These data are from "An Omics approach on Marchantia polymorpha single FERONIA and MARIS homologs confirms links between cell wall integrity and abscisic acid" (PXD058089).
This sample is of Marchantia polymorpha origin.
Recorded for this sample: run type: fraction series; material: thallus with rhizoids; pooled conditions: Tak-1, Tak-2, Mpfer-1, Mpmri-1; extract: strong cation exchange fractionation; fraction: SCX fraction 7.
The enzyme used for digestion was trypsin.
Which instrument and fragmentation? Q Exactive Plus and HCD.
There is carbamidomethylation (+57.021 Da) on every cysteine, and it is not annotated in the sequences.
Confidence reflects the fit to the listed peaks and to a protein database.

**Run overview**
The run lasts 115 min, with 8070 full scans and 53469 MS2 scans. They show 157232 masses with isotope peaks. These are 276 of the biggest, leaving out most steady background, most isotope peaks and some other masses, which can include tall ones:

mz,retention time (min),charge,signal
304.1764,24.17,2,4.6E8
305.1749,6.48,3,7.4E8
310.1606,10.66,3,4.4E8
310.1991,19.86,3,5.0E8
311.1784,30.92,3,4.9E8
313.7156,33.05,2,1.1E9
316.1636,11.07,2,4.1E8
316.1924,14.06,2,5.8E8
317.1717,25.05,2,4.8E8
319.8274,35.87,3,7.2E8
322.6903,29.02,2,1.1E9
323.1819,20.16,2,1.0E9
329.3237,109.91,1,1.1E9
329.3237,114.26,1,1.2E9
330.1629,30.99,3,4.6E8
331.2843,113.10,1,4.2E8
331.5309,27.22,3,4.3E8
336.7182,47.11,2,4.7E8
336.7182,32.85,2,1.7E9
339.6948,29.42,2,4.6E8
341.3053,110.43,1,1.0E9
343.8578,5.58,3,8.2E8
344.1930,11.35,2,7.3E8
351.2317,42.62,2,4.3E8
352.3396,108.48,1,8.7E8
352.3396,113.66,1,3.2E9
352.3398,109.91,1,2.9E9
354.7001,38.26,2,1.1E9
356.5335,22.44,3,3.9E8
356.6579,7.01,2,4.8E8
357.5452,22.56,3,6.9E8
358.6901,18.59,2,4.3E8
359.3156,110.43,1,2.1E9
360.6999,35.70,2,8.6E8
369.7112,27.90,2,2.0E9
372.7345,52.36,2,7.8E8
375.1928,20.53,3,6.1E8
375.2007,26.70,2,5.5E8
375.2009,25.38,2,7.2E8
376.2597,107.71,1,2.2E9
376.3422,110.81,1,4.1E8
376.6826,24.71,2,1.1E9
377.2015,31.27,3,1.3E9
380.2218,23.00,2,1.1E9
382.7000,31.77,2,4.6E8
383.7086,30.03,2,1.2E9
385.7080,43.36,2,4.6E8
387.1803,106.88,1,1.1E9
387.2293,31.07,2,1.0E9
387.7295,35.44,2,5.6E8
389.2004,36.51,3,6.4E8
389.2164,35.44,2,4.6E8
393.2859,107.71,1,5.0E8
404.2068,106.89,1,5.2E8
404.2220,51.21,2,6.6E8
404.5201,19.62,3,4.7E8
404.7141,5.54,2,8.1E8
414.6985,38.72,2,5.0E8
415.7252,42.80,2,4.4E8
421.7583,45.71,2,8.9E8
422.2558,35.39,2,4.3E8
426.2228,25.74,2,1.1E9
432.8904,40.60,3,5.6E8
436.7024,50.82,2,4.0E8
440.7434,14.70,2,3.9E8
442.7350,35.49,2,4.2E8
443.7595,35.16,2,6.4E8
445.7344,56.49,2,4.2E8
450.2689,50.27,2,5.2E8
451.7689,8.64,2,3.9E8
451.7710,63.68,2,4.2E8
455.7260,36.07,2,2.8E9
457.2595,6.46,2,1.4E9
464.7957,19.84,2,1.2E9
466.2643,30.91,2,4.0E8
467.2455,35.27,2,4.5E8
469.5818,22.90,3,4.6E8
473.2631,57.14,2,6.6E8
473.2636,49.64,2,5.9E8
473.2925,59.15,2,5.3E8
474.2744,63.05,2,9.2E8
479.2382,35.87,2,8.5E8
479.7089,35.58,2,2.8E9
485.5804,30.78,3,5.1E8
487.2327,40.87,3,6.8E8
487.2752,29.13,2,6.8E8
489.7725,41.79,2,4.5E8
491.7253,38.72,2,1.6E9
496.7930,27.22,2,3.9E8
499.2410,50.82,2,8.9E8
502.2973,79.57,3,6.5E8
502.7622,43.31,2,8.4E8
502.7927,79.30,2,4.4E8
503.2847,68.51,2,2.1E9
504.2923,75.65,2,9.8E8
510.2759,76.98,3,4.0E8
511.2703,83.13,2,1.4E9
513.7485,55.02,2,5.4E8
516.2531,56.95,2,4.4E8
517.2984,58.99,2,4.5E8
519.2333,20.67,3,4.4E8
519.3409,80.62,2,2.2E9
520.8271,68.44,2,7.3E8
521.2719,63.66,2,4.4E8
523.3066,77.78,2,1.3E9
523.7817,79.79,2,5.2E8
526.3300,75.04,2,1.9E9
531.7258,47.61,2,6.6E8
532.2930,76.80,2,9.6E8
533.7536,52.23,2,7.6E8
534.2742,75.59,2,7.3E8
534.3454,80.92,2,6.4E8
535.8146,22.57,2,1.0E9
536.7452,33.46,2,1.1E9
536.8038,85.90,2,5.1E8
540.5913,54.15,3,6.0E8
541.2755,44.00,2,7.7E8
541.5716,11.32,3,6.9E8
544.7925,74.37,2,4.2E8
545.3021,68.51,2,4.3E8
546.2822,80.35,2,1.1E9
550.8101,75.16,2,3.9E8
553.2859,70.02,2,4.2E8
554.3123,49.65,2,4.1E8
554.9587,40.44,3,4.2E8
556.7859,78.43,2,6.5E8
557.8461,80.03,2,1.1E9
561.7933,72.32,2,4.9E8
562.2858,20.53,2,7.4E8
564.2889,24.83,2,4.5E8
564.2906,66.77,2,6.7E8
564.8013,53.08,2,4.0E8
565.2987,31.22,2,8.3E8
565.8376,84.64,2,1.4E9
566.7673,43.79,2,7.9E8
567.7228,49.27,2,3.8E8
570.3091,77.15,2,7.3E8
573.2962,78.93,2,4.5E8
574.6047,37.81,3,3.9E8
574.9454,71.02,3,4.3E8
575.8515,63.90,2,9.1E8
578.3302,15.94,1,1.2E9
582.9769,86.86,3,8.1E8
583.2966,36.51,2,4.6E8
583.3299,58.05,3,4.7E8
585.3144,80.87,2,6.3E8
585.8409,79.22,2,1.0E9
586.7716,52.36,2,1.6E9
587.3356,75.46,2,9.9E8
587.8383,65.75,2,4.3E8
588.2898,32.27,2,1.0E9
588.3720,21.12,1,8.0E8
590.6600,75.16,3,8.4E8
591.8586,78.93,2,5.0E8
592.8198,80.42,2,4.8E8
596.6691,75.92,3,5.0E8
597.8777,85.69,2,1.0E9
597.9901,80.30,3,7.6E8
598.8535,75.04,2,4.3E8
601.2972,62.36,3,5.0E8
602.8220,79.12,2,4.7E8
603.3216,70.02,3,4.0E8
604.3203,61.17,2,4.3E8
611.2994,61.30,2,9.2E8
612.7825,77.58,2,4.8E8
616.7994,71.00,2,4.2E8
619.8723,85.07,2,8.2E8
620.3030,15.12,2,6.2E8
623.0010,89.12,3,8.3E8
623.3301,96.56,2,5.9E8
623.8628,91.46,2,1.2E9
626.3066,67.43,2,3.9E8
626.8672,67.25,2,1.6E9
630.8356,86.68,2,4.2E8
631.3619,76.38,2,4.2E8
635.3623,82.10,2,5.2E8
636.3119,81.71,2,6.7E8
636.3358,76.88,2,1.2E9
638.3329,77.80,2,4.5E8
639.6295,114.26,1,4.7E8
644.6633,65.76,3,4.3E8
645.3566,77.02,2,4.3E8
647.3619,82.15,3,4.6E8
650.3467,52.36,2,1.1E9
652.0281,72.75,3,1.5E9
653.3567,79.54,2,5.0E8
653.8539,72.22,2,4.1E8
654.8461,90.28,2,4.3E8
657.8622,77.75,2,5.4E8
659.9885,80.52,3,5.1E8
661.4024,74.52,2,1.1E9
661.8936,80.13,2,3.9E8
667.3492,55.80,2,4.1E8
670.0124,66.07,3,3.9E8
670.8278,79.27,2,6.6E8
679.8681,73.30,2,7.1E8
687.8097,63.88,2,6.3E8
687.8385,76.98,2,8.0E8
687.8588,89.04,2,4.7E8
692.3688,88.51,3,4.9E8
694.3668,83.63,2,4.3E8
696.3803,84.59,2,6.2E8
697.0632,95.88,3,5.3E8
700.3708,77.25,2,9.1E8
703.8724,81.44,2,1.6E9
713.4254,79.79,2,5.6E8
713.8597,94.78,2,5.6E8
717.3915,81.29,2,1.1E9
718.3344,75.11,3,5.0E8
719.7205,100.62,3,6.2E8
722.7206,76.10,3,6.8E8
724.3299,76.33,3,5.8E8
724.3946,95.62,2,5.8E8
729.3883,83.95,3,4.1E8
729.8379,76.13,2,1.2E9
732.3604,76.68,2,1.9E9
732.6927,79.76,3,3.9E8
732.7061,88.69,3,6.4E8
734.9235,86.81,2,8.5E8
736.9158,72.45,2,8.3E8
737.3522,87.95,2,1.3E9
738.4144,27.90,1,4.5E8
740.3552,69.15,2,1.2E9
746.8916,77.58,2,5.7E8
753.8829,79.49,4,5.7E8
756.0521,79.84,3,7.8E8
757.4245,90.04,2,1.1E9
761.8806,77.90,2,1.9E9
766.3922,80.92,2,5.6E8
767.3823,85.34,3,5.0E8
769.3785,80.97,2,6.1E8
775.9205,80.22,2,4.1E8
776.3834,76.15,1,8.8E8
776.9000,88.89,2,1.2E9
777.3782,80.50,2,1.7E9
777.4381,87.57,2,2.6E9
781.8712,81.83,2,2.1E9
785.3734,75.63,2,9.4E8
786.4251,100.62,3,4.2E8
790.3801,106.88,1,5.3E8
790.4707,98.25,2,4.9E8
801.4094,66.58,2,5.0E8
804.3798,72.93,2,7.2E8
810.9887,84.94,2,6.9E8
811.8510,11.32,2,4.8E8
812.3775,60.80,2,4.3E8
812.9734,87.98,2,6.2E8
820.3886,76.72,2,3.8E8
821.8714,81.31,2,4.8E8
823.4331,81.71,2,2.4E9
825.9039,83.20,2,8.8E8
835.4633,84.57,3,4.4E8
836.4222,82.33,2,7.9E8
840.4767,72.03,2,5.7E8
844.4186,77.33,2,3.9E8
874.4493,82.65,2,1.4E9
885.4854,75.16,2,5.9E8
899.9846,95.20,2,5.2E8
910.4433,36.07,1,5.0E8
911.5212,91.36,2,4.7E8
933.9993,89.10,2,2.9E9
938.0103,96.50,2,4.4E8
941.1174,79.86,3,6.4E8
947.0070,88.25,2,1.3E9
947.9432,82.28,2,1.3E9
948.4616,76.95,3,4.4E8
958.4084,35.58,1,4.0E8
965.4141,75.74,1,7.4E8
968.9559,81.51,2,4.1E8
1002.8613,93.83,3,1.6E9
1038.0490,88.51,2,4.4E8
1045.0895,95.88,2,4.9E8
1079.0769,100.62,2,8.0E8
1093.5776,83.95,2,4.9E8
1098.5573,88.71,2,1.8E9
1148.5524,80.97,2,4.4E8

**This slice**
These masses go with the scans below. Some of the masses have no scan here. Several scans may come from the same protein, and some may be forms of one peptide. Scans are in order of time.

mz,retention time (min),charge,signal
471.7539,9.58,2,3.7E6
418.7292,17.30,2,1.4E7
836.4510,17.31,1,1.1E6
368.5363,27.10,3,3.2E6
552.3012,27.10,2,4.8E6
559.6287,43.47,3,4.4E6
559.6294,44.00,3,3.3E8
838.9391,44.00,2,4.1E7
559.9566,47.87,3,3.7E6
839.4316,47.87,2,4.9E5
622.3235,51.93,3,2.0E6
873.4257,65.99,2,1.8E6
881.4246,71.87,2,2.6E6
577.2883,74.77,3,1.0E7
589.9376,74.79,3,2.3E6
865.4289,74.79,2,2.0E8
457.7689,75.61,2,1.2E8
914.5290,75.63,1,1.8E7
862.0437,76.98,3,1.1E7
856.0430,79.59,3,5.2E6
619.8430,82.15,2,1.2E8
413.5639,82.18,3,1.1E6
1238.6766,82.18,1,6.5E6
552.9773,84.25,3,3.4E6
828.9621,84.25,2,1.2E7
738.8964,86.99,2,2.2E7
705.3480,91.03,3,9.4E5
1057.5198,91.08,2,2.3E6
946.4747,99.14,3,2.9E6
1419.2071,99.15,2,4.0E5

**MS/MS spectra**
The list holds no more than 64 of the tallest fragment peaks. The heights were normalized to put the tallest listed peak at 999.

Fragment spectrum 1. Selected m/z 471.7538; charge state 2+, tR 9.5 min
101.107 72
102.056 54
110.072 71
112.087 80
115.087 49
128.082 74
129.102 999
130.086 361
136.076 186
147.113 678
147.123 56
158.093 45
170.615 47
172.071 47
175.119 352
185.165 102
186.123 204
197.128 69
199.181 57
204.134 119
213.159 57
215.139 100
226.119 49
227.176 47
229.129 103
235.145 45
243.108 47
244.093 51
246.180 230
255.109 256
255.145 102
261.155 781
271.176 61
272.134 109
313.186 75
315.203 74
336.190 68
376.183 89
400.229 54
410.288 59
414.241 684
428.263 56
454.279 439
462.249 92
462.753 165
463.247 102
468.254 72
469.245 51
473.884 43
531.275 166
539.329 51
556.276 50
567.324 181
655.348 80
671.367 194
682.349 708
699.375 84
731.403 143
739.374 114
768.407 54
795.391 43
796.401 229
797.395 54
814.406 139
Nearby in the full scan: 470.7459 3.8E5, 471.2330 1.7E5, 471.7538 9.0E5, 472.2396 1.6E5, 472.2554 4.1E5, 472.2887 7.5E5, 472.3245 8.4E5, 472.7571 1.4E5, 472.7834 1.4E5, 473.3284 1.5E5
Peak annotations:
129.102,y1-H2O
261.155,y3
682.349,b6
414.241,y8^2
147.113,y1
130.086,y1-NH3
255.109,b2-NH3
796.401,b8
186.123,y2-H2O
671.367,y7
567.324,b5
462.753,precursor-H2O^2
204.134,y2
739.374,b7
272.134,b2
463.247,precursor-NH3^2
376.183,y4
112.087,immonium R-NH3
101.107,immonium K
468.254,b4
197.128,int(PV)
336.190,y7^2
539.329,a5
226.119,b4-NH3^2
Rank 1: DRPVVDGGK (near certain)
Protein: Pantoate--beta-alanine ligase (Mp_3g05500, A0AAF6AXQ0)

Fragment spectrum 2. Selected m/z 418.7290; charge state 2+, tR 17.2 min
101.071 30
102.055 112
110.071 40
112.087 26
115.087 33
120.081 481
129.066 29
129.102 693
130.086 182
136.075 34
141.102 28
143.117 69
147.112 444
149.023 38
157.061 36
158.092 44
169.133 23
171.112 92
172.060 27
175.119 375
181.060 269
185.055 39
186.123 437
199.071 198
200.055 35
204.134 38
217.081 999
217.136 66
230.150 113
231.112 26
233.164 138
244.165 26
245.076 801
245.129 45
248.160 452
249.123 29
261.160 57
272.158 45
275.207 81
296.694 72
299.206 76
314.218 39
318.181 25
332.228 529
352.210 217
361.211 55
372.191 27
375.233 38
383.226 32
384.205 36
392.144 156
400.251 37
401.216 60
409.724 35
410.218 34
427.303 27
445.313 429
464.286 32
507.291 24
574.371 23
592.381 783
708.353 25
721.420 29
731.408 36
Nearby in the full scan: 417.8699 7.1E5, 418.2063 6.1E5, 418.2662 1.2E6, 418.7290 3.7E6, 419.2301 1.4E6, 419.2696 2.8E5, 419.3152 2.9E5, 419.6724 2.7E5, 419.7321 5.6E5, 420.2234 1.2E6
Peak annotations:
217.081,a2
245.076,b2
592.381,y5
129.102,y1-H2O
332.228,y3
120.081,immonium F
147.112,y1
186.123,int(GK)
445.313,y4
352.210,y6-H2O^2
130.086,y1-NH3
392.144,b3
233.164,int(FI-CO)
102.055,immonium E
171.112,int(IG)
275.207,y2
299.206,int(IGK)
296.694,y5^2
143.117,int(IG-CO)
261.160,int(FI)
361.211,y6^2
314.218,y3-H2O
409.724,precursor-H2O^2
410.218,precursor-NH3^2
721.420,y6
427.303,y4-H2O
318.181,int(FIG)
Rank 1: DEFIGKK (near certain)
Protein: Triosephosphate isomerase (AXG93_1154s1870, A0A176WT02)

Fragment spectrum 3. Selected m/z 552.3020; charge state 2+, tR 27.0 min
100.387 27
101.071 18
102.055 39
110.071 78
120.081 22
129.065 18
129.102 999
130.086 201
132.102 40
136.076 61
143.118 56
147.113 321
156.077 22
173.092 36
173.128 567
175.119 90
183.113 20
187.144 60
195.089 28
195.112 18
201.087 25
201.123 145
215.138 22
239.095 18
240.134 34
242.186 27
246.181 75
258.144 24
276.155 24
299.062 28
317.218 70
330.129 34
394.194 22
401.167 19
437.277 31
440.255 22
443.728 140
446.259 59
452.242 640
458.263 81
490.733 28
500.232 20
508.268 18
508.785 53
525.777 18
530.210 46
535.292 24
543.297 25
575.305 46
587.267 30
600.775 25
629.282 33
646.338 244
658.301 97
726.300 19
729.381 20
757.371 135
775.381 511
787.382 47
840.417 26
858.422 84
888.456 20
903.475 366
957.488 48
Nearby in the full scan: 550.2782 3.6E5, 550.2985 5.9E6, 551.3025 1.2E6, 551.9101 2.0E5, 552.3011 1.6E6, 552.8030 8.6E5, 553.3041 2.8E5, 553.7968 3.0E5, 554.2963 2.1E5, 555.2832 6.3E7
Peak annotations:
129.102,y1-H2O
452.242,y8^2
173.128,a2
775.381,y7
903.475,y8
147.113,y1
646.338,y6
130.086,y1-NH3
201.123,b2
443.728,y8-NH3^2
757.371,y7-H2O
858.422,b8
458.263,b4
246.181,y2
317.218,y3
446.259,y4
508.785,y9^2
957.488,b9
787.382,b7
575.305,y5
102.055,immonium E
173.092,int(EA-CO)
240.134,int(KE-H2O)
330.129,int(EAE)
242.186,int(LK)
201.087,int(EA)
543.297,precursor-H2O^2
258.144,int(KE)
394.194,b7^2
183.113,b2-H2O
401.167,int(AEEA)
Rank 1: SLKEAEEAVK (near certain)
Protein: Pantoate--beta-alanine ligase (Mp_3g05500, A0AAF6AXQ0)

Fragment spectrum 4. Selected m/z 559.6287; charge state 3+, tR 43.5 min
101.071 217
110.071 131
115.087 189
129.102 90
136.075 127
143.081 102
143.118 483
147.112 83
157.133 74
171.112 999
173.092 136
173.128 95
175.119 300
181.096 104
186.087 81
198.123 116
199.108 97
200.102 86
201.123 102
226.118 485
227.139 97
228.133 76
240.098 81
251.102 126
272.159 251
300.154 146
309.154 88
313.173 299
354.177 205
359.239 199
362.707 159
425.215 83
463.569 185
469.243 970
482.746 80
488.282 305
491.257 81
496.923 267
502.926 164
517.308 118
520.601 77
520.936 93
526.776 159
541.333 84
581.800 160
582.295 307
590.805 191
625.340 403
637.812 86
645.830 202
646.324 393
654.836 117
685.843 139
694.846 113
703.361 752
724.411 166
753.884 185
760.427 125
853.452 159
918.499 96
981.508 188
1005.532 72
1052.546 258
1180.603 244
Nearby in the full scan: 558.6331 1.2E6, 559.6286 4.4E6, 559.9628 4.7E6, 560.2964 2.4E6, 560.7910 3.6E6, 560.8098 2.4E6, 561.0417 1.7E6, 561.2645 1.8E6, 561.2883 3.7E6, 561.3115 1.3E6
Peak annotations:
171.112,b2
469.243,y12^3
703.361,y12^2
226.118,int(PQ)
143.118,a2
646.324,y11-NH3^2
582.295,y10-NH3^2
488.282,y4
175.119,y1
313.173,y5^2
272.159,b3
1180.603,y10
101.071,immonium Q
354.177,int(PQQ)
645.830,y11-H2O^2
359.239,y3
590.805,y10^2
981.508,y8
753.884,y13^2
724.411,y6
502.926,y13^3
581.800,y10-H2O^2
362.707,y6^2
526.776,y9^2
853.452,y7
173.092,int(AT)
110.071,immonium H
654.836,y11^2
198.123,int(PQ-CO)
694.846,y12-NH3^2
181.096,int(TP-H2O)
199.108,int(TP)
200.102,int(QA)
425.215,int(PQQA)
491.257,y8^2
482.746,y8-NH3^2
Rank 1: VATPQQAQEVHEAIR (near certain)
Protein: Triosephosphate isomerase (AXG93_1154s1870, A0A176WT02)

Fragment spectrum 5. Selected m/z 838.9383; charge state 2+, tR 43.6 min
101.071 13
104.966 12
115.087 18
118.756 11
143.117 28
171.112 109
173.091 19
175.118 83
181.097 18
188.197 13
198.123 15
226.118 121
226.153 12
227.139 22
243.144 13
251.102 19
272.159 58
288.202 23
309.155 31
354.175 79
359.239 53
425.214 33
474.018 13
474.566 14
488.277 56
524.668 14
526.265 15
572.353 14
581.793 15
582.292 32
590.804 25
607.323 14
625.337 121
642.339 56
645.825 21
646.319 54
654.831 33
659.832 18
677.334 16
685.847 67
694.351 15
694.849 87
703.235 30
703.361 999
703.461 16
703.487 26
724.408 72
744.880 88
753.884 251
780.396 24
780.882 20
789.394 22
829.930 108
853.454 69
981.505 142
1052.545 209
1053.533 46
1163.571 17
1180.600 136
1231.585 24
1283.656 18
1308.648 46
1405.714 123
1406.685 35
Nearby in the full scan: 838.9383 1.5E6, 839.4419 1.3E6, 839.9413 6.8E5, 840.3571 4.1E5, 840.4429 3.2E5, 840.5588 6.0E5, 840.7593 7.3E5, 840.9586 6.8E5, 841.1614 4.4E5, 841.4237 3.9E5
Same neutral mass as scan 4, at another charge and at about the same time. Shared peaks include scan 4's y6, y7, y8, y10, y10^2, y11^2, y12^2 and y13^2.
Peak annotations:
703.361,y12^2
753.884,y13^2
1052.545,b10
981.505,y8
1180.600,y10
1405.714,y12
226.118,int(PQ)
171.112,b2
829.930,precursor-H2O^2
744.880,y13-H2O^2
694.849,y12-NH3^2
175.118,y1
354.175,int(PQQ)
724.408,y6
853.454,y7
272.159,b3
488.277,y4
646.319,y11-NH3^2
359.239,y3
1308.648,y11
654.831,y11^2
425.214,int(PQQA)
582.292,y10-NH3^2
143.117,a2
590.804,y10^2
780.396,y14-H2O^2
288.202,y2
789.394,y14^2
645.825,y11-H2O^2
780.882,y14-NH3^2
173.091,int(AT)
1163.571,y10-NH3
694.351,y12-H2O^2
581.793,y10-H2O^2
198.123,int(PQ-CO)
607.323,b6-H2O
101.071,immonium Q
Rank 1: VATPQQAQEVHEAIR (near certain)
Protein: Triosephosphate isomerase (AXG93_1154s1870, A0A176WT02)

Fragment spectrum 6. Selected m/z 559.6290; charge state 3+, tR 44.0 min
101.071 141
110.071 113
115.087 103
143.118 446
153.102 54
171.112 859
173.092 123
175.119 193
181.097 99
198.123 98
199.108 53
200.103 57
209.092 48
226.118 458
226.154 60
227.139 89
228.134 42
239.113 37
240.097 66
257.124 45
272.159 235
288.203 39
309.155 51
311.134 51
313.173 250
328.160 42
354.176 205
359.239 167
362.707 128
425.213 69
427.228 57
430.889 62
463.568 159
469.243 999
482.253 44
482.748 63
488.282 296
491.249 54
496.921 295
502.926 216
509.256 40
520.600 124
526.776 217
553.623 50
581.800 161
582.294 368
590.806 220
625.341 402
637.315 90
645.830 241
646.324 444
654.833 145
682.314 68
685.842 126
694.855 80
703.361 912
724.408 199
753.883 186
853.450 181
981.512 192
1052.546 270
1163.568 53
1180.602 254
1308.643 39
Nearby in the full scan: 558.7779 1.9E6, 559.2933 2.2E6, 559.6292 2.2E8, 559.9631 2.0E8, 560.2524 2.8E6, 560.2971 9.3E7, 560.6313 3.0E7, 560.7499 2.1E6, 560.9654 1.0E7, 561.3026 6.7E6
Same precursor as scan 4. The peaks in common include that scan's y9^2, y10, y10^2, y11^2, y12^2, y12^3, y13^2 and y13^3.
Peak annotations:
469.243,y12^3
703.361,y12^2
171.112,b2
226.118,int(PQ)
143.118,a2
646.324,y11-NH3^2
582.294,y10-NH3^2
488.282,y4
1180.602,y10
313.173,y5^2
645.830,y11-H2O^2
272.159,b3
590.806,y10^2
526.776,y9^2
502.926,y13^3
354.176,int(PQQ)
724.408,y6
175.119,y1
981.512,y8
753.883,y13^2
853.450,y7
359.239,y3
581.800,y10-H2O^2
654.833,y11^2
101.071,immonium Q
362.707,y6^2
173.092,int(AT)
110.071,immonium H
181.097,int(TP-H2O)
198.123,int(PQ-CO)
694.855,y12-NH3^2
425.213,int(PQQA)
682.314,int(PQQAQE)
482.748,y8-NH3^2
427.228,y7^2
200.103,int(QA)
153.102,b2-H2O
1163.568,y10-NH3
199.108,int(TP)
553.623,precursor-H2O^3
257.124,int(QQ)
482.253,y8-H2O^2
328.160,int(QQA)
288.203,y2
Rank 1: VATPQQAQEVHEAIR (near certain)
Protein: Triosephosphate isomerase (AXG93_1154s1870, A0A176WT02)

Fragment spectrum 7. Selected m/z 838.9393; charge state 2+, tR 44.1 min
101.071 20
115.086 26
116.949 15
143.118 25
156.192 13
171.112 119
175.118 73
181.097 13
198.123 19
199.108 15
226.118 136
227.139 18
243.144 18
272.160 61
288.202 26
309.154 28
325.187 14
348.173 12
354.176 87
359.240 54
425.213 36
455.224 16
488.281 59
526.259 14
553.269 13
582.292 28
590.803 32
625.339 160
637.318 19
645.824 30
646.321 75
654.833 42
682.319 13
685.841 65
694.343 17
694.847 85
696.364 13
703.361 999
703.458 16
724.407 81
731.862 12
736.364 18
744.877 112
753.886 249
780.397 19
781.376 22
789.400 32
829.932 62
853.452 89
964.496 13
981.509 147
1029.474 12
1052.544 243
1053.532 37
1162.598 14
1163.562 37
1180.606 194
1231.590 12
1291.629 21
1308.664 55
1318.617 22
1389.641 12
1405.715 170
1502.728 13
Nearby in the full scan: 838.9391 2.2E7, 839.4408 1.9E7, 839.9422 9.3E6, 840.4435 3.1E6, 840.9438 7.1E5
Same neutral mass as scan 4, in a different charge state. Recurring here: that scan's y6, y7, y8, y10, y10^2, y11^2, y12^2 and y13^2.
Peak annotations:
703.361,y12^2
753.886,y13^2
1052.544,b10
1180.606,y10
1405.715,y12
981.509,y8
226.118,int(PQ)
171.112,b2
744.877,y13-H2O^2
853.452,y7
354.176,int(PQQ)
694.847,y12-NH3^2
724.407,y6
646.321,y11-NH3^2
175.118,y1
829.932,precursor-H2O^2
272.160,b3
488.281,y4
1308.664,y11
359.240,y3
654.833,y11^2
425.213,int(PQQA)
789.400,y14^2
590.803,y10^2
645.824,y11-H2O^2
582.292,y10-NH3^2
288.202,y2
143.118,a2
1291.629,y11-NH3
101.071,immonium Q
780.397,y14-H2O^2
198.123,int(PQ-CO)
455.224,int(TPQQ)
199.108,int(TP)
1162.598,y10-H2O
181.097,int(TP-H2O)
696.364,b7
553.269,int(PQQAQ)
Rank 1: VATPQQAQEVHEAIR (near certain)
Protein: Triosephosphate isomerase (AXG93_1154s1870, A0A176WT02)

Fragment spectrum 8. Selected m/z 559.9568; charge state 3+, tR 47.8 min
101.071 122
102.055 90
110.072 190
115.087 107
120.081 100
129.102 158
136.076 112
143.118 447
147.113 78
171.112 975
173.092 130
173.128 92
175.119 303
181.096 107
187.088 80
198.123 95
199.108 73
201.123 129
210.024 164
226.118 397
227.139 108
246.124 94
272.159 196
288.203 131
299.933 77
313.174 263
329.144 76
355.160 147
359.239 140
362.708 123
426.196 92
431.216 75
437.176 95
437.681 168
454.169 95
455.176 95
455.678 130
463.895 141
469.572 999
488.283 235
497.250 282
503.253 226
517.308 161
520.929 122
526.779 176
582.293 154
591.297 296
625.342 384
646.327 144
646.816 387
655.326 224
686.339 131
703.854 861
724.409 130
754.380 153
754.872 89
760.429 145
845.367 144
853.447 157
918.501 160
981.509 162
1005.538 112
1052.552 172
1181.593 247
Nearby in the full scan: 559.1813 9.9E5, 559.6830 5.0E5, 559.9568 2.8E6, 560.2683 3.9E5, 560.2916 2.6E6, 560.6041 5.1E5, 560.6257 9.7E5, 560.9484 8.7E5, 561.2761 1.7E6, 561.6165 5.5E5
Against scan 6, the neutral mass is about 0.98 Da heavier. The peaks in common include scan 6's y3, y4, y5^2, y6, y6^2, y7, y8 and y9^2. Moved by the same mass, divided by the ion's charge: scan 6's y10 to 1181.593, y10^2 to 591.297, y11^2 to 655.326, y12^2 to 703.854, y12^3 to 469.572.
Peak annotations:
469.572,y12^3
171.112,b2
703.854,y12^2
143.118,a2
226.118,int(PQ)
646.816,y11-NH3^2
625.342,y5
175.119,y1
591.297,y10^2
313.174,y5^2
1181.593,y10
488.283,y4
503.253,y13^3
655.326,y11^2
272.159,b3
110.072,immonium H
526.779,y9^2
1052.552,y9
981.509,y8
853.447,y7
582.293,y10-H2O^2
754.380,y13^2
355.160,int(PQQ(deam))
646.327,y11-H2O^2
359.239,y3
288.203,y2
173.092,int(AT)
724.409,y6
362.708,y6^2
101.071,immonium Q
181.096,int(TP-H2O)
198.123,int(PQ-CO)
426.196,int(PQQ(deam)A)
102.055,immonium E
329.144,int(QQ(deam)A)
199.108,int(TP)
Rank 1: VATPQQ(deam)AQEVHEAIR (near certain)
Protein: Triosephosphate isomerase (AXG93_1154s1870, A0A176WT02)

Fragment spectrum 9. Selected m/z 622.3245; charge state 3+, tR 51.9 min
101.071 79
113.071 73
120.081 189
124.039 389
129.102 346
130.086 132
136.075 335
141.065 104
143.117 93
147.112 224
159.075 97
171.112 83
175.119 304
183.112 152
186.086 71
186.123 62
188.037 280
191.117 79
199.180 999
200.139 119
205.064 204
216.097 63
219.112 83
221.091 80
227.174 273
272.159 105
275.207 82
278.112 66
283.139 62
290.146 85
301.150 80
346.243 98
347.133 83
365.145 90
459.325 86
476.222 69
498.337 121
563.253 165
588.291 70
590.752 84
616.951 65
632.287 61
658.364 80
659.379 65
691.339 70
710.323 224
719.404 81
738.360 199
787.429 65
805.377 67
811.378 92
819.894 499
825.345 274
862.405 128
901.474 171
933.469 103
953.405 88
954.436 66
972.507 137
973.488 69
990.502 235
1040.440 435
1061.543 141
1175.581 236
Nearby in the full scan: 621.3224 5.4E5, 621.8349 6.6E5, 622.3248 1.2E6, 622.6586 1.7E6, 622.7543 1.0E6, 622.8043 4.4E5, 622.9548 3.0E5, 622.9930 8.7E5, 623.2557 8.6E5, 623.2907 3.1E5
Peak annotations:
199.180,a2
819.894,y16^2
129.102,y1-H2O
136.075,immonium Y
227.174,b2
1175.581,y11
990.502,y9
147.112,y1
738.360,y15^2
1061.543,y10
130.086,y1-NH3
200.139,int(AK)
933.469,y8
346.243,y3
811.378,y16-NH3^2
365.145,int(YGGS)
459.325,y4
275.207,y2
301.150,int(SVN)
221.091,int(YG)
186.086,int(NA)
588.291,y11^2
278.112,int(YGG)
283.139,int(SVN-H2O)
Rank 1: IIYGGSVNAGNCAELAKK (near certain)
Protein: Triosephosphate isomerase (AXG93_1154s1870, A0A176WT02)

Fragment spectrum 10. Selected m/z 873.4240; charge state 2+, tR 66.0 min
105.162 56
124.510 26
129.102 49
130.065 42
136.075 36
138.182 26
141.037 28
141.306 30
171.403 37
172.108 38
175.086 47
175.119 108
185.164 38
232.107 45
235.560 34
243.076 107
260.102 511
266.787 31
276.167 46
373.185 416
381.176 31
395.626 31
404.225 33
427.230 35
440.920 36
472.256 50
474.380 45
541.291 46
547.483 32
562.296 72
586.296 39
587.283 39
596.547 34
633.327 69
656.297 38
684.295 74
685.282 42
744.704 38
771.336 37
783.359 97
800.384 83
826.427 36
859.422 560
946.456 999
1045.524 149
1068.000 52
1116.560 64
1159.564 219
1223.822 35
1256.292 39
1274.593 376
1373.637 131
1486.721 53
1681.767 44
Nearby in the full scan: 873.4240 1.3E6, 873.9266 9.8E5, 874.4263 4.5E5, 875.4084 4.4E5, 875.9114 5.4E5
Peak annotations:
946.456,y9
859.422,y8
260.102,b2
373.185,b3
1274.593,y12
1159.564,y11
1045.524,y10
175.119,y1
783.359,b7-NH3
800.384,b7
684.295,b6-NH3
562.296,y5
633.327,y6
472.256,b4
276.167,y2
232.107,a2
587.283,b5
404.225,y3
Rank 1: GW(ox)LVDNVSPEASAQTR (likely)
Protein: Triosephosphate isomerase (AXG93_1154s1870, A0A176WT02), if the peptide is right

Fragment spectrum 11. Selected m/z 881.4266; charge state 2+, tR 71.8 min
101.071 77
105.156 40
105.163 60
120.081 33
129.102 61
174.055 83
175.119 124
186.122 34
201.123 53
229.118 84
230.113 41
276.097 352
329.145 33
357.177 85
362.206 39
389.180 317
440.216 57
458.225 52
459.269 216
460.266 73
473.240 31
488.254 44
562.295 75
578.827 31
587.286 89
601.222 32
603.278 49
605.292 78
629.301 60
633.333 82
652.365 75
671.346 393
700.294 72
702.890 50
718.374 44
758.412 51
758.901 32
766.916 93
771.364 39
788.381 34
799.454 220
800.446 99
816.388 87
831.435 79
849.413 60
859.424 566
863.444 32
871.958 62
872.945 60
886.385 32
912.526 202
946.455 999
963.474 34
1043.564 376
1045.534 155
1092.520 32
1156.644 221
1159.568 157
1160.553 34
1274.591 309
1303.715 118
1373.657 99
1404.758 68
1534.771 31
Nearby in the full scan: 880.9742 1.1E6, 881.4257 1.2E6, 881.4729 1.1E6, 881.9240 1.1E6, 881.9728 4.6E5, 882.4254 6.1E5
Peak annotations:
946.455,y9
859.424,y8
276.097,b2
389.180,b3
1274.591,y12
1159.568,y11
1045.534,y10
175.119,y1
1373.657,y13
816.388,b7
633.333,y6
101.071,immonium Q
562.295,y5
700.294,b6-NH3
603.278,b5
488.254,b4
230.113,int(QT)
329.145,int(VDN)
886.385,b8-NH3
Rank 1: GW(diox)LVDNVSPEASAQTR (very likely)
Protein: Triosephosphate isomerase (AXG93_1154s1870, A0A176WT02)

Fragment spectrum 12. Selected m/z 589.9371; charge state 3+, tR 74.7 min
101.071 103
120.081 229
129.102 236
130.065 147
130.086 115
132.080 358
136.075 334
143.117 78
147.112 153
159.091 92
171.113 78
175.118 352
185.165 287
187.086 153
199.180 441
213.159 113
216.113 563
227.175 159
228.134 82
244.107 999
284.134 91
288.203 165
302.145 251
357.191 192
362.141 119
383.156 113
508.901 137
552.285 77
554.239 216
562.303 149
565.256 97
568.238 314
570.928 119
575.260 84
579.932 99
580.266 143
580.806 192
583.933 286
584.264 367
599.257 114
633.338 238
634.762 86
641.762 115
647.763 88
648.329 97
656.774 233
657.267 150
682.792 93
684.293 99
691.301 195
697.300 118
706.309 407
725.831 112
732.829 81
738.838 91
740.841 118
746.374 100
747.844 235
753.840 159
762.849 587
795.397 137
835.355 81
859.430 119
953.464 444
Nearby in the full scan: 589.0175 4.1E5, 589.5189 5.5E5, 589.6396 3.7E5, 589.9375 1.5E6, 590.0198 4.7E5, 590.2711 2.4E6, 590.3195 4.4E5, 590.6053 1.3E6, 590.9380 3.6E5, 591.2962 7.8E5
Peak annotations:
244.107,b2
762.849,y14^2
216.113,a2
706.309,y13^2
584.264,precursor-NH3^3
175.118,y1
583.933,precursor-H2O^3
656.774,y12^2
357.191,b3
753.840,y14-H2O^2
508.901,y14^3
859.430,y8
570.928,y15^3
697.300,y13-H2O^2
101.071,immonium Q
159.091,immonium W
647.763,y12-H2O^2
Rank 1: GWLVDNVSPEASAQTR, carrying a calcium ion in place of two protons (+37.947 Da) at an undetermined site (toss-up)
Protein: Triosephosphate isomerase (AXG93_1154s1870, A0A176WT02), if the peptide is right

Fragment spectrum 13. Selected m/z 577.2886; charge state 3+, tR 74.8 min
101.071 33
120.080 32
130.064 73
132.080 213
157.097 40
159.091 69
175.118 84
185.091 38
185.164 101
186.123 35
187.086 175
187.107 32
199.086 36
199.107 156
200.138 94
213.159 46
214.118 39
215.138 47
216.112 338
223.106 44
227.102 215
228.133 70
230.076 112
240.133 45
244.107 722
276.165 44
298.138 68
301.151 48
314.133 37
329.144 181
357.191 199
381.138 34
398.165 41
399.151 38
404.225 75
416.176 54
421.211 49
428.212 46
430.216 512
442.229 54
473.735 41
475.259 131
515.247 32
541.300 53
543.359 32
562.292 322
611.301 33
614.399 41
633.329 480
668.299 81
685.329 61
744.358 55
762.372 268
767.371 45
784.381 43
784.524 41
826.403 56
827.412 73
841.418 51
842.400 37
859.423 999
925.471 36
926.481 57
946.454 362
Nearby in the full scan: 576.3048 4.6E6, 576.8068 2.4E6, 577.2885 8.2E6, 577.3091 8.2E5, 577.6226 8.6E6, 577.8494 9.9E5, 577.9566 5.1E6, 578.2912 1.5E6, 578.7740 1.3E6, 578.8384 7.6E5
Compared with scan 11, this peptide measures about 31.99 Da lighter. Recurring here: scan 11's y1, y5, y6, y8 and y9. Shifted by that mass: scan 11's b2 to 244.107, b3 to 357.191.
Peak annotations:
859.423,y8
244.107,b2
430.216,y8^2
633.329,y6
946.454,y9
216.112,a2
562.292,y5
762.372,y7
227.102,int(PE)
357.191,b3
329.144,int(VDN)
199.107,int(PE-CO)
475.259,y4
230.076,int(DN)
185.164,int(LV-CO)
175.118,y1
668.299,b6-NH3
404.225,y3
159.091,immonium W
298.138,int(PEA)
685.329,b6
744.358,y7-H2O
416.176,int(DNVS)
442.229,int(LVDN)
841.418,y8-H2O
421.211,y8-H2O^2
301.151,int(NVS)
213.159,int(LV)
428.212,int(VDNV)
767.371,b7-NH3
276.165,y2
473.735,y9^2
157.097,int(SP-CO)
214.118,int(NV)
185.091,int(SP)
842.400,y8-NH3
314.133,int(SPE)
186.123,int(NV-CO)
101.071,immonium Q
187.107,int(VS)
Rank 1: GWLVDNVSPEASAQTR (near certain)
Protein: Triosephosphate isomerase (AXG93_1154s1870, A0A176WT02)

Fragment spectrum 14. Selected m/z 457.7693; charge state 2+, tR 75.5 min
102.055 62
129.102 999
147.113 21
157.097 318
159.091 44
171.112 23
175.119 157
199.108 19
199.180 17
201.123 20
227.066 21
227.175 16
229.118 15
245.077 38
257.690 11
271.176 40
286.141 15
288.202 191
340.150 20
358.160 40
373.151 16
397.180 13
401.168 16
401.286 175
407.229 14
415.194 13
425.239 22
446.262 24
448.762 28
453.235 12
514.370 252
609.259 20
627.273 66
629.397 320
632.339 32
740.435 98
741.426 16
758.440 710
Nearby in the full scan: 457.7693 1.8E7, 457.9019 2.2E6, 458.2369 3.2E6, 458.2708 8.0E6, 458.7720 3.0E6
Peak annotations:
129.102,a2
758.440,y6
629.397,y5
157.097,b2
514.370,y4
288.202,y2
401.286,y3
175.119,y1
740.435,y6-H2O
102.055,immonium E
358.160,int(EDL)
271.176,y2-NH3
245.077,int(ED)
448.762,precursor-H2O^2
227.066,int(ED-H2O)
340.150,int(EDL-H2O)
201.123,int(VE-CO)
199.180,int(LI-CO)
401.168,b4
227.175,int(LI)
286.141,b3
229.118,int(VE)
257.690,y4^2
Rank 1: GVEDLILR (near certain)
Protein: Uncharacterized protein (Mp_4g02860, A0AAF6B5N4)
Likely co-fragmented peptide: EREPDIWDAIK, 3+, precursor 457.90. Ions: y1 147.113, b3 415.194, y4 446.262, b5 627.273, y5 632.339

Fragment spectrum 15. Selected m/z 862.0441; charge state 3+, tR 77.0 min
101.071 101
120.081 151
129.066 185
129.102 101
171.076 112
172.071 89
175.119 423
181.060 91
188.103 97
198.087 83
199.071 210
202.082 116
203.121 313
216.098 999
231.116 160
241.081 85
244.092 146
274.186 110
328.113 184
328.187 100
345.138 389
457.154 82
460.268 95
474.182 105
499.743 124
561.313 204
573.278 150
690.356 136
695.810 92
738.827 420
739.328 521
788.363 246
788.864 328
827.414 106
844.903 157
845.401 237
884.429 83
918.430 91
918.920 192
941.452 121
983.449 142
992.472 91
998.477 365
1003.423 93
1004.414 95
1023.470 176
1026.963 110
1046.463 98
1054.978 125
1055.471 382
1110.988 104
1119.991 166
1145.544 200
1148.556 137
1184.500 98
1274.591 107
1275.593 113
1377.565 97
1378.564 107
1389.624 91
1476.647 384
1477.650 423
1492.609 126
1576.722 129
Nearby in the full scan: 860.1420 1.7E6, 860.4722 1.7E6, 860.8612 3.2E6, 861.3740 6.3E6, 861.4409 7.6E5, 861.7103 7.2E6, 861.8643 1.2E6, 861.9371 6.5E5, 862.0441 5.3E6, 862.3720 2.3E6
Peak annotations:
216.098,b2
739.328,y13^2 13C
1477.650,y13 13C
175.119,y1
738.827,y13^2
345.138,b3
1476.647,y13
1055.471,y19^2 13C
998.477,y9
788.864,y14^2 13C
788.363,y14^2
845.401,y15^2 13C
199.071,b2-NH3
561.313,y4
1145.544,y10
328.113,b3-NH3
844.903,y15^2
120.081,immonium F
573.278,y10^2
244.092,int(NE)
690.356,y5
1054.978,y19^2
499.743,y9^2
941.452,y8
1275.593,y11 13C
274.186,y2
1274.591,y11
827.414,y6
474.182,b4
1046.463,y19-NH3^2
188.103,a2
460.268,y3
918.430,y16^2
1389.624,y12
172.071,int(GGG)
198.087,b2-H2O
884.429,y7
457.154,b4-NH3
Rank 1: TNEEGSEM(ox)LVSDEFGGGHETWVR with an M+2 precursor (near certain)
Protein: Pantoate--beta-alanine ligase (Mp_3g05500, A0AAF6AXQ0)

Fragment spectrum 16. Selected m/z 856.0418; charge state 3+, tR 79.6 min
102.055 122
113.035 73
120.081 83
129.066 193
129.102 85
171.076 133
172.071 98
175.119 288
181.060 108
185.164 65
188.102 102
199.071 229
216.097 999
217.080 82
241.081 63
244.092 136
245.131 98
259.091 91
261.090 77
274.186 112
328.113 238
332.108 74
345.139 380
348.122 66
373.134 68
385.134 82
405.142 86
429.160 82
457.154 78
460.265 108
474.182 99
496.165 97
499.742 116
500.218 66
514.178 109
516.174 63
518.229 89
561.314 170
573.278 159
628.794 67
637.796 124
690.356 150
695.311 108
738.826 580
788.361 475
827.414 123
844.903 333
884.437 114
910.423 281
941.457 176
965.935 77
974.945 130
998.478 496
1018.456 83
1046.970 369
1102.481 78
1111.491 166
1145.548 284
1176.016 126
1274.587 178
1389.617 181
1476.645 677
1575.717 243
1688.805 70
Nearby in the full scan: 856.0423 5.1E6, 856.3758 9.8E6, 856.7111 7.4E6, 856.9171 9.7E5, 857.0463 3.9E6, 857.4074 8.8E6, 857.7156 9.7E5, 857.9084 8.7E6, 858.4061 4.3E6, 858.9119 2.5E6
Peak annotations:
216.097,b2
1476.645,y13
738.826,y13^2
998.478,y9
788.361,y14^2
345.139,b3
1046.970,y19^2
844.903,y15^2
175.119,y1
1145.548,y10
910.423,y16^2
1575.717,y14
328.113,b3-NH3
199.071,b2-NH3
1389.617,y12
1274.587,y11
941.457,y8
561.314,y4
1111.491,y20^2
573.278,y10^2
690.356,y5
244.092,int(NE)
974.945,y17^2
1176.016,y21^2
637.796,y11^2
827.414,y6
102.055,immonium E
499.742,y9^2
884.437,y7
274.186,y2
514.178,b5-NH3
460.265,y3
695.311,y12^2
188.102,a2
474.182,b4
245.131,int(ML)
172.071,int(GGG)
259.091,int(EE)
405.142,int(GSEM)
120.081,immonium F
1018.456,y18^2
217.080,int(SE)
1102.481,y20-H2O^2
457.154,b4-NH3
965.935,y17-H2O^2
261.090,int(EM)
332.108,int(SDE)
1688.805,y15
373.134,int(NEE)
628.794,y11-H2O^2
348.122,int(SEM)
241.081,int(EE-H2O)
Rank 1: TNEEGSEMLVSDEFGGGHETWVR (near certain)
Protein: Pantoate--beta-alanine ligase (Mp_3g05500, A0AAF6AXQ0)

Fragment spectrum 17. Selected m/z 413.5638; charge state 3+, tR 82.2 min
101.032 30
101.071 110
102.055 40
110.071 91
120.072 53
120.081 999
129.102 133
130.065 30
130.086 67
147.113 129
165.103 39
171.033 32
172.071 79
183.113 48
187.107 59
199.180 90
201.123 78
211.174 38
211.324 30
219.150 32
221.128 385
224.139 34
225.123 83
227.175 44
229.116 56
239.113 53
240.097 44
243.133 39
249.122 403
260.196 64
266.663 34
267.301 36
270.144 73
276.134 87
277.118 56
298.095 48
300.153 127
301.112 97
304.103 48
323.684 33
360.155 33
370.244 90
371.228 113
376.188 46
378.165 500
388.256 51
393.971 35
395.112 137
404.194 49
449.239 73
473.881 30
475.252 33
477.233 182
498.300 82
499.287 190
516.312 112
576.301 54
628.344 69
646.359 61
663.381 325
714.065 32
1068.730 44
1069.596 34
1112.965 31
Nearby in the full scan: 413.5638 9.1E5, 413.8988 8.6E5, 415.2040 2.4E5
Peak annotations:
120.081,immonium F
378.165,b3
249.122,b2
221.128,a2
663.381,y5
499.287,y4-NH3
477.233,b4
129.102,y1-H2O
147.113,y1
371.228,y3-NH3
516.312,y4
101.071,immonium Q
370.244,y3-H2O
276.134,int(FQ)
498.300,y4-H2O
201.123,int(EV-CO)
449.239,a4
130.086,y1-NH3
260.196,y2
646.359,y5-NH3
229.116,int(EV)
277.118,int(FE)
576.301,b5
388.256,y3
404.194,int(FQQ)
376.188,int(FEV)
102.055,immonium E
323.684,y5-NH3^2
360.155,b3-H2O
475.252,int(FEVV)
Rank 1: TFEVVFQQLK (near certain)
Protein: Triosephosphate isomerase (AXG93_1154s1870, A0A176WT02)

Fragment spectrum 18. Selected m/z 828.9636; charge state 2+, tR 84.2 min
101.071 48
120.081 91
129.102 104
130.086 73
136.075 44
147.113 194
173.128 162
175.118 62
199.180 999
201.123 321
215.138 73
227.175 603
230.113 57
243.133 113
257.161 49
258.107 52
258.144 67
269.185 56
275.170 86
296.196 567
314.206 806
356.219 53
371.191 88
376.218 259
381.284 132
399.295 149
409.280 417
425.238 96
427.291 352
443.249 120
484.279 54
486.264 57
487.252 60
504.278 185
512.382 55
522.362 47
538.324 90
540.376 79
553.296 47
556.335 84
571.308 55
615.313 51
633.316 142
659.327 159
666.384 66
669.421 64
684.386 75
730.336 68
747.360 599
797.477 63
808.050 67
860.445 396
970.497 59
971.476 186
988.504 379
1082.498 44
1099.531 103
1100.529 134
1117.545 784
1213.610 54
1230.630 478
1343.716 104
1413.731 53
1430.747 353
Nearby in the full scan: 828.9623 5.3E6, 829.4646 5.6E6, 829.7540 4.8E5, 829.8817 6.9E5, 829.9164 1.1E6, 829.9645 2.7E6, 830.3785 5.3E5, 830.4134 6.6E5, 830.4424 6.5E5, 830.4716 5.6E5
Peak annotations:
199.180,a2
314.206,b3
1117.545,y9
227.175,b2
747.360,y6
296.196,b3-H2O
1230.630,y10
409.280,b4-H2O
860.445,y7
988.504,y8
1430.747,y12
427.291,b4
201.123,int(IS)
376.218,y3
147.113,y1
971.476,y8-NH3
504.278,y4
173.128,int(IS-CO)
399.295,a4
633.316,y5
1100.529,y9-NH3
443.249,int(SLLE)
243.133,int(LE)
1343.716,y11
129.102,y1-H2O
1099.531,y9-H2O
371.191,int(LEQ)
275.170,y2
540.376,b5
130.086,y1-NH3
215.138,int(LE-CO)
730.336,y6-NH3
258.144,y2-NH3
669.421,b6
797.477,b7
487.252,y4-NH3
970.497,y8-H2O
486.264,y4-H2O
230.113,int(QT)
512.382,a5
484.279,int(LLEQ)
1213.610,y10-NH3
1413.731,y12-NH3
356.219,int(LLE)
258.107,int(EQ)
615.313,y5-H2O
257.161,y2-H2O
101.071,immonium Q
522.362,b5-H2O
Rank 1: LISLLEQINEQTQK (near certain)
Protein: Uncharacterized protein (Mp_4g02860, A0AAF6B5N4)

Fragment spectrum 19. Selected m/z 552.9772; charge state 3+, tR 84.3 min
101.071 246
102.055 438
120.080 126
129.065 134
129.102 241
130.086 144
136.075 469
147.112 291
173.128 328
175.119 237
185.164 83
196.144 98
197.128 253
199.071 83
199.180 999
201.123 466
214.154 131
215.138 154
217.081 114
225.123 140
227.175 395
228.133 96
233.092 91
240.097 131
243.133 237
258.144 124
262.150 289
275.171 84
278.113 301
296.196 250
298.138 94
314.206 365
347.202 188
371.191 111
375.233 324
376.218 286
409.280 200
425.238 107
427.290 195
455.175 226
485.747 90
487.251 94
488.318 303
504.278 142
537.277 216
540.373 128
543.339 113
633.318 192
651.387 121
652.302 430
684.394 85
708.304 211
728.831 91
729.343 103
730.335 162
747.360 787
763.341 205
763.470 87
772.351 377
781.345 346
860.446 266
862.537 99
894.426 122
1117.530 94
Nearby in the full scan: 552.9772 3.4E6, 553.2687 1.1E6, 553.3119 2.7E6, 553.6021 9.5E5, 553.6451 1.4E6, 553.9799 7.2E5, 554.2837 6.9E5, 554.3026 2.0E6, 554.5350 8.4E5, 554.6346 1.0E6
The same neutral mass as scan 18, in a different charge state and at about the same time. Shared peaks include that scan's b5, y1, y2, y3, y4, y5, y6 and y7.
Peak annotations:
199.180,a2
747.360,y6
102.055,immonium E
227.175,b2
314.206,b3
147.112,y1
376.218,y3
860.446,y7
296.196,b3-H2O
101.071,immonium Q
129.102,y1-H2O
409.280,b4-H2O
427.290,b4
633.318,y5
730.335,y6-NH3
130.086,y1-NH3
504.278,y4
540.373,b5
258.144,y2-NH3
371.191,int(LEQ)
729.343,y6-H2O
487.251,y4-NH3
485.747,y8-H2O^2
275.171,y2
Rank 1: LISLLEQINEQTQK (near certain)
Protein: Uncharacterized protein (Mp_4g02860, A0AAF6B5N4)

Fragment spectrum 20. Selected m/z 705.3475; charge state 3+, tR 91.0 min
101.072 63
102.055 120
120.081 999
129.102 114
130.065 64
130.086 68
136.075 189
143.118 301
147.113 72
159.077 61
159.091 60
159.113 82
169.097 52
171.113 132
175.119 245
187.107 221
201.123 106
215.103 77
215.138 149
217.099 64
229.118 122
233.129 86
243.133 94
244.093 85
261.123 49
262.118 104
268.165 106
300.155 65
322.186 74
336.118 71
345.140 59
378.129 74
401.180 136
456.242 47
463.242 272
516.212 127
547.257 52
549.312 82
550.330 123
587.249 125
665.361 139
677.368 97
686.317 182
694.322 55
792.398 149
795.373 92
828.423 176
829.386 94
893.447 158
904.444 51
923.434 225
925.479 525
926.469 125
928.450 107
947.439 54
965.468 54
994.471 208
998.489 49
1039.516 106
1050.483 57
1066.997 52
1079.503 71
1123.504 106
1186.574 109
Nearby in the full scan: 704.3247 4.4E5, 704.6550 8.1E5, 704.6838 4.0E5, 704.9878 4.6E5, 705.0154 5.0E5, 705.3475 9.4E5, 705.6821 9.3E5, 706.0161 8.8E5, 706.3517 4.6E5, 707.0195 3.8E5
Peak annotations:
120.081,immonium F
925.479,y7
143.118,int(AV-CO)
463.242,y7^2
175.119,y1
187.107,int(VD-CO)
136.075,immonium Y
828.423,y6
215.138,a2
665.361,y5
171.113,int(AV)
516.212,int(PM(ox)GVD)
587.249,int(PM(ox)GVDA)
550.330,y4
229.118,int(DL)
102.055,immonium E
1186.574,y9
928.450,b9
1039.516,y8
201.123,int(DL-CO)
262.118,int(FN)
243.133,b2
829.386,b8
233.129,int(PY-CO)
215.103,int(VD)
261.123,int(PY)
Rank 1: LEPM(ox)GVDAVFNPYDLYVR (near certain)
Protein: Pantoate--beta-alanine ligase (Mp_3g05500, A0AAF6AXQ0)

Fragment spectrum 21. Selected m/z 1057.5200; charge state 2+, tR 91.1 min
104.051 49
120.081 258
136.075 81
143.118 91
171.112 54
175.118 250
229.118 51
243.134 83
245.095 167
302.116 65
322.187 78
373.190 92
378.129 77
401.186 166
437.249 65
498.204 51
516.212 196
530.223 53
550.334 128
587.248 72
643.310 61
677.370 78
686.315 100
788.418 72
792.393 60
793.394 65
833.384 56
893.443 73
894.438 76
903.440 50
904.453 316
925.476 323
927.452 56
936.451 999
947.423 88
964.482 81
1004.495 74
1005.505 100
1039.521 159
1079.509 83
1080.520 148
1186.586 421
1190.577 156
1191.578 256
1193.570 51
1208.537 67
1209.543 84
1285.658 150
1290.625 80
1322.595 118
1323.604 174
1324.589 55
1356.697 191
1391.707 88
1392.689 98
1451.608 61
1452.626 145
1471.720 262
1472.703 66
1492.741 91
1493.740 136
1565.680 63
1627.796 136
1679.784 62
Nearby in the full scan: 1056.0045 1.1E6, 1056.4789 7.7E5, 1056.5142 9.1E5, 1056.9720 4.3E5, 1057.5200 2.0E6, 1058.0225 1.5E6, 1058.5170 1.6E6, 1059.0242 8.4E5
Same neutral mass as scan 20, at another charge and at about the same time. Recurring here: scan 20's b2, y1, y4, y7, y8 and y9.
Peak annotations:
936.451,y16^2
1186.586,y9
925.476,y7
904.453,y16-CH4SO^2
1471.720,y12
120.081,immonium F
175.118,y1
516.212,int(PM(ox)GVD)
1356.697,y11
245.095,int(PM(ox))
401.186,int(PM(ox)GV)
1039.521,y8
1285.658,y10
1627.796,y14
550.334,y4
143.118,int(AV-CO)
243.134,b2
136.075,immonium Y
587.248,int(PM(ox)GVDA)
302.116,int(PM(ox)G)
437.249,y3
643.310,b6
927.452,y16-H2O^2
171.112,int(AV)
229.118,int(DL)
104.051,immonium M
Rank 1: LEPM(ox)GVDAVFNPYDLYVR (near certain)
Protein: Pantoate--beta-alanine ligase (Mp_3g05500, A0AAF6AXQ0)

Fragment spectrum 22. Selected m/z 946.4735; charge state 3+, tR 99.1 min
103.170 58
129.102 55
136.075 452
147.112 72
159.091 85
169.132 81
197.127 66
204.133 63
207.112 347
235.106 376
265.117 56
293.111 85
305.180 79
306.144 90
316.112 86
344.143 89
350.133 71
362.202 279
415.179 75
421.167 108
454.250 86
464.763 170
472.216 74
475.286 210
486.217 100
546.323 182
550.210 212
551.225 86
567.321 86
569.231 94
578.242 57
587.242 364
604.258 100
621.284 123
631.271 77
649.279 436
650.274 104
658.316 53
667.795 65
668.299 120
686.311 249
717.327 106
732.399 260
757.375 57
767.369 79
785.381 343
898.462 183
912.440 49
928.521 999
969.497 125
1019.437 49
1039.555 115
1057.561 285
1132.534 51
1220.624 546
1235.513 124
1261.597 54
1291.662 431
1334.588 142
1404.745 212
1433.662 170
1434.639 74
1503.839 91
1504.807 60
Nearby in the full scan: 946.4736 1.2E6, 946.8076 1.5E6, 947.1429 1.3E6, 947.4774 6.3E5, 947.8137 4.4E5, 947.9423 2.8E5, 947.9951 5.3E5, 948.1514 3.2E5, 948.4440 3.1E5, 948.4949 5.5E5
Peak annotations:
928.521,y9
1220.624,y11
136.075,immonium Y
649.279,b6
1291.662,y12
235.106,b2
587.242,int(PSWTD)
207.112,a2
1057.561,y10
362.202,y4
732.399,y7
686.311,int(PSWTDV)
550.210,b5
1404.745,y13
475.286,y5
546.323,y6
1433.662,b13
464.763,y9^2
1334.588,b12
1235.513,b11
621.284,a6
1039.555,y10-H2O
421.167,b4
306.144,b3
344.143,int(DEV)
316.112,int(ADE)
159.091,immonium W
293.111,int(YE)
169.132,int(VP-CO)
305.180,y3
631.271,b6-H2O
415.179,int(ADEV)
472.216,int(PSWT)
147.112,y1
350.133,int(YAD)
197.127,int(VP)
204.133,y2
265.117,int(YE-CO)
129.102,y1-H2O
1019.437,b9
Rank 1: AYADEVPSWTDVVIAYEPVWAIGTGK (near certain)
Protein: Triosephosphate isomerase (AXG93_1154s1870, A0A176WT02)

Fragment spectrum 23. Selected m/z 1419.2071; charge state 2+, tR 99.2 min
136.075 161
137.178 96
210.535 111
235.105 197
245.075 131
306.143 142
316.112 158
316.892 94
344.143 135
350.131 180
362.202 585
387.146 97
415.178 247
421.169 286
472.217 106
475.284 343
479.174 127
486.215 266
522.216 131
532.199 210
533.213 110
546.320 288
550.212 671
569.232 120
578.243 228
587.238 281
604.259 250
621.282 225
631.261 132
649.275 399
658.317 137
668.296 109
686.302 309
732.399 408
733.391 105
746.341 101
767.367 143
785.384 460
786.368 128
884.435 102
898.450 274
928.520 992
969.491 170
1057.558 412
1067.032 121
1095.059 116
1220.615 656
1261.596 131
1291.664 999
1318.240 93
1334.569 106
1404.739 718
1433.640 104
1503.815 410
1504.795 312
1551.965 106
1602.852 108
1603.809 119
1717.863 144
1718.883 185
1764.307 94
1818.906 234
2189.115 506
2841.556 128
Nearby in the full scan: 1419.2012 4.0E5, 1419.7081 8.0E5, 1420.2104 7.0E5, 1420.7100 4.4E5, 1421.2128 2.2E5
The same neutral mass as scan 22, in a different charge state and at about the same time. Recurring here: that scan's y5, y6, y7, y9, y10, y11, y12 and y13.
Peak annotations:
1291.664,y12
928.520,y9
1404.739,y13
550.212,b5
1220.615,y11
362.202,y4
2189.115,y20
1057.558,y10
1503.815,y14
732.399,y7
649.275,b6
475.284,y5
546.320,y6
421.169,b4
587.238,int(PSWTD)
415.178,int(ADEV)
621.282,a6
532.199,b5-H2O
235.105,b2
350.131,int(YAD)
136.075,immonium Y
316.112,int(ADE)
306.143,b3
344.143,int(DEV)
631.261,b6-H2O
245.075,int(DE)
522.216,a5
479.174,int(YADE)
1095.059,y20^2
472.217,int(PSWT)
1334.569,b12
1433.640,b13
746.341,b7
Rank 1: AYADEVPSWTDVVIAYEPVWAIGTGK (near certain)
Protein: Triosephosphate isomerase (AXG93_1154s1870, A0A176WT02)

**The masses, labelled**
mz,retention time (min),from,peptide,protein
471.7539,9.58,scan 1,DRPVVDGGK,Pantoate--beta-alanine ligase (A0AAF6AXQ0)
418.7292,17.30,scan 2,DEFIGKK,Triosephosphate isomerase (A0A176WT02)
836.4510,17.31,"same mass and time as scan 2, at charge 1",DEFIGKK,Triosephosphate isomerase (A0A176WT02)
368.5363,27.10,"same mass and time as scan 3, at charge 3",SLKEAEEAVK,Pantoate--beta-alanine ligase (A0AAF6AXQ0)
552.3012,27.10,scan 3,SLKEAEEAVK,Pantoate--beta-alanine ligase (A0AAF6AXQ0)
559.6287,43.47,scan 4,VATPQQAQEVHEAIR,Triosephosphate isomerase (A0A176WT02)
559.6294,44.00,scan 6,VATPQQAQEVHEAIR,Triosephosphate isomerase (A0A176WT02)
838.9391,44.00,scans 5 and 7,VATPQQAQEVHEAIR,Triosephosphate isomerase (A0A176WT02)
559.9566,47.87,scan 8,VATPQQ(deam)AQEVHEAIR,Triosephosphate isomerase (A0A176WT02)
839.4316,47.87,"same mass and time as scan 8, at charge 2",VATPQQ(deam)AQEVHEAIR,Triosephosphate isomerase (A0A176WT02)
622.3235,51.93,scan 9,IIYGGSVNAGNCAELAKK,Triosephosphate isomerase (A0A176WT02)
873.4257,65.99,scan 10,GW(ox)LVDNVSPEASAQTR (uncertain),"Triosephosphate isomerase (A0A176WT02), if the peptide is right"
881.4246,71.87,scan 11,GW(diox)LVDNVSPEASAQTR,Triosephosphate isomerase (A0A176WT02)
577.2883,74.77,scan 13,GWLVDNVSPEASAQTR,Triosephosphate isomerase (A0A176WT02)
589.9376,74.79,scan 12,GWLVDNVSPEASAQTR + a calcium ion in place of two protons (+37.947 Da) (site open) (only a guess),"Triosephosphate isomerase (A0A176WT02), if the peptide is right"
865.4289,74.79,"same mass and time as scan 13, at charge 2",GWLVDNVSPEASAQTR,Triosephosphate isomerase (A0A176WT02)
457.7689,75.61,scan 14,GVEDLILR,Uncharacterized protein (A0AAF6B5N4)
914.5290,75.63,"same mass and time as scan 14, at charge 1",GVEDLILR,Uncharacterized protein (A0AAF6B5N4)
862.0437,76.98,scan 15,TNEEGSEM(ox)LVSDEFGGGHETWVR with an M+2 precursor,Pantoate--beta-alanine ligase (A0AAF6AXQ0)
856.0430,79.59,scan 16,TNEEGSEMLVSDEFGGGHETWVR,Pantoate--beta-alanine ligase (A0AAF6AXQ0)
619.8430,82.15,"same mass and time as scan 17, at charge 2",TFEVVFQQLK,Triosephosphate isomerase (A0A176WT02)
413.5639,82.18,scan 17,TFEVVFQQLK,Triosephosphate isomerase (A0A176WT02)
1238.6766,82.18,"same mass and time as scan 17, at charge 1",TFEVVFQQLK,Triosephosphate isomerase (A0A176WT02)
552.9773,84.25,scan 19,LISLLEQINEQTQK,Uncharacterized protein (A0AAF6B5N4)
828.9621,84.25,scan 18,LISLLEQINEQTQK,Uncharacterized protein (A0AAF6B5N4)
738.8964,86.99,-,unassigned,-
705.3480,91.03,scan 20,LEPM(ox)GVDAVFNPYDLYVR,Pantoate--beta-alanine ligase (A0AAF6AXQ0)
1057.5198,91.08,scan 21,LEPM(ox)GVDAVFNPYDLYVR,Pantoate--beta-alanine ligase (A0AAF6AXQ0)
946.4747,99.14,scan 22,AYADEVPSWTDVVIAYEPVWAIGTGK,Triosephosphate isomerase (A0A176WT02)
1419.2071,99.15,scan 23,AYADEVPSWTDVVIAYEPVWAIGTGK,Triosephosphate isomerase (A0A176WT02)

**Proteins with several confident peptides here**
- Scans 1, 3, 15, 16, 20 and 21: 4 peptides of Pantoate--beta-alanine ligase (Mp_3g05500, A0AAF6AXQ0). These scans cover residues 85-134 and 231-240 of its 304 residues.
- Scans 2, 4, 5, 6, 7, 8, 9, 11, 13, 17, 22 and 23: 6 peptides of Triosephosphate isomerase (AXG93_1154s1870, A0A176WT02). These scans cover residues 195-201 and 228-312 of its 344 residues. Scans 10 and 12 may belong here too.
- Scans 14, 18 and 19: 2 peptides of Uncharacterized protein (Mp_4g02860, A0AAF6B5N4). These scans cover residues 82-89 and 105-118 of its 136 residues.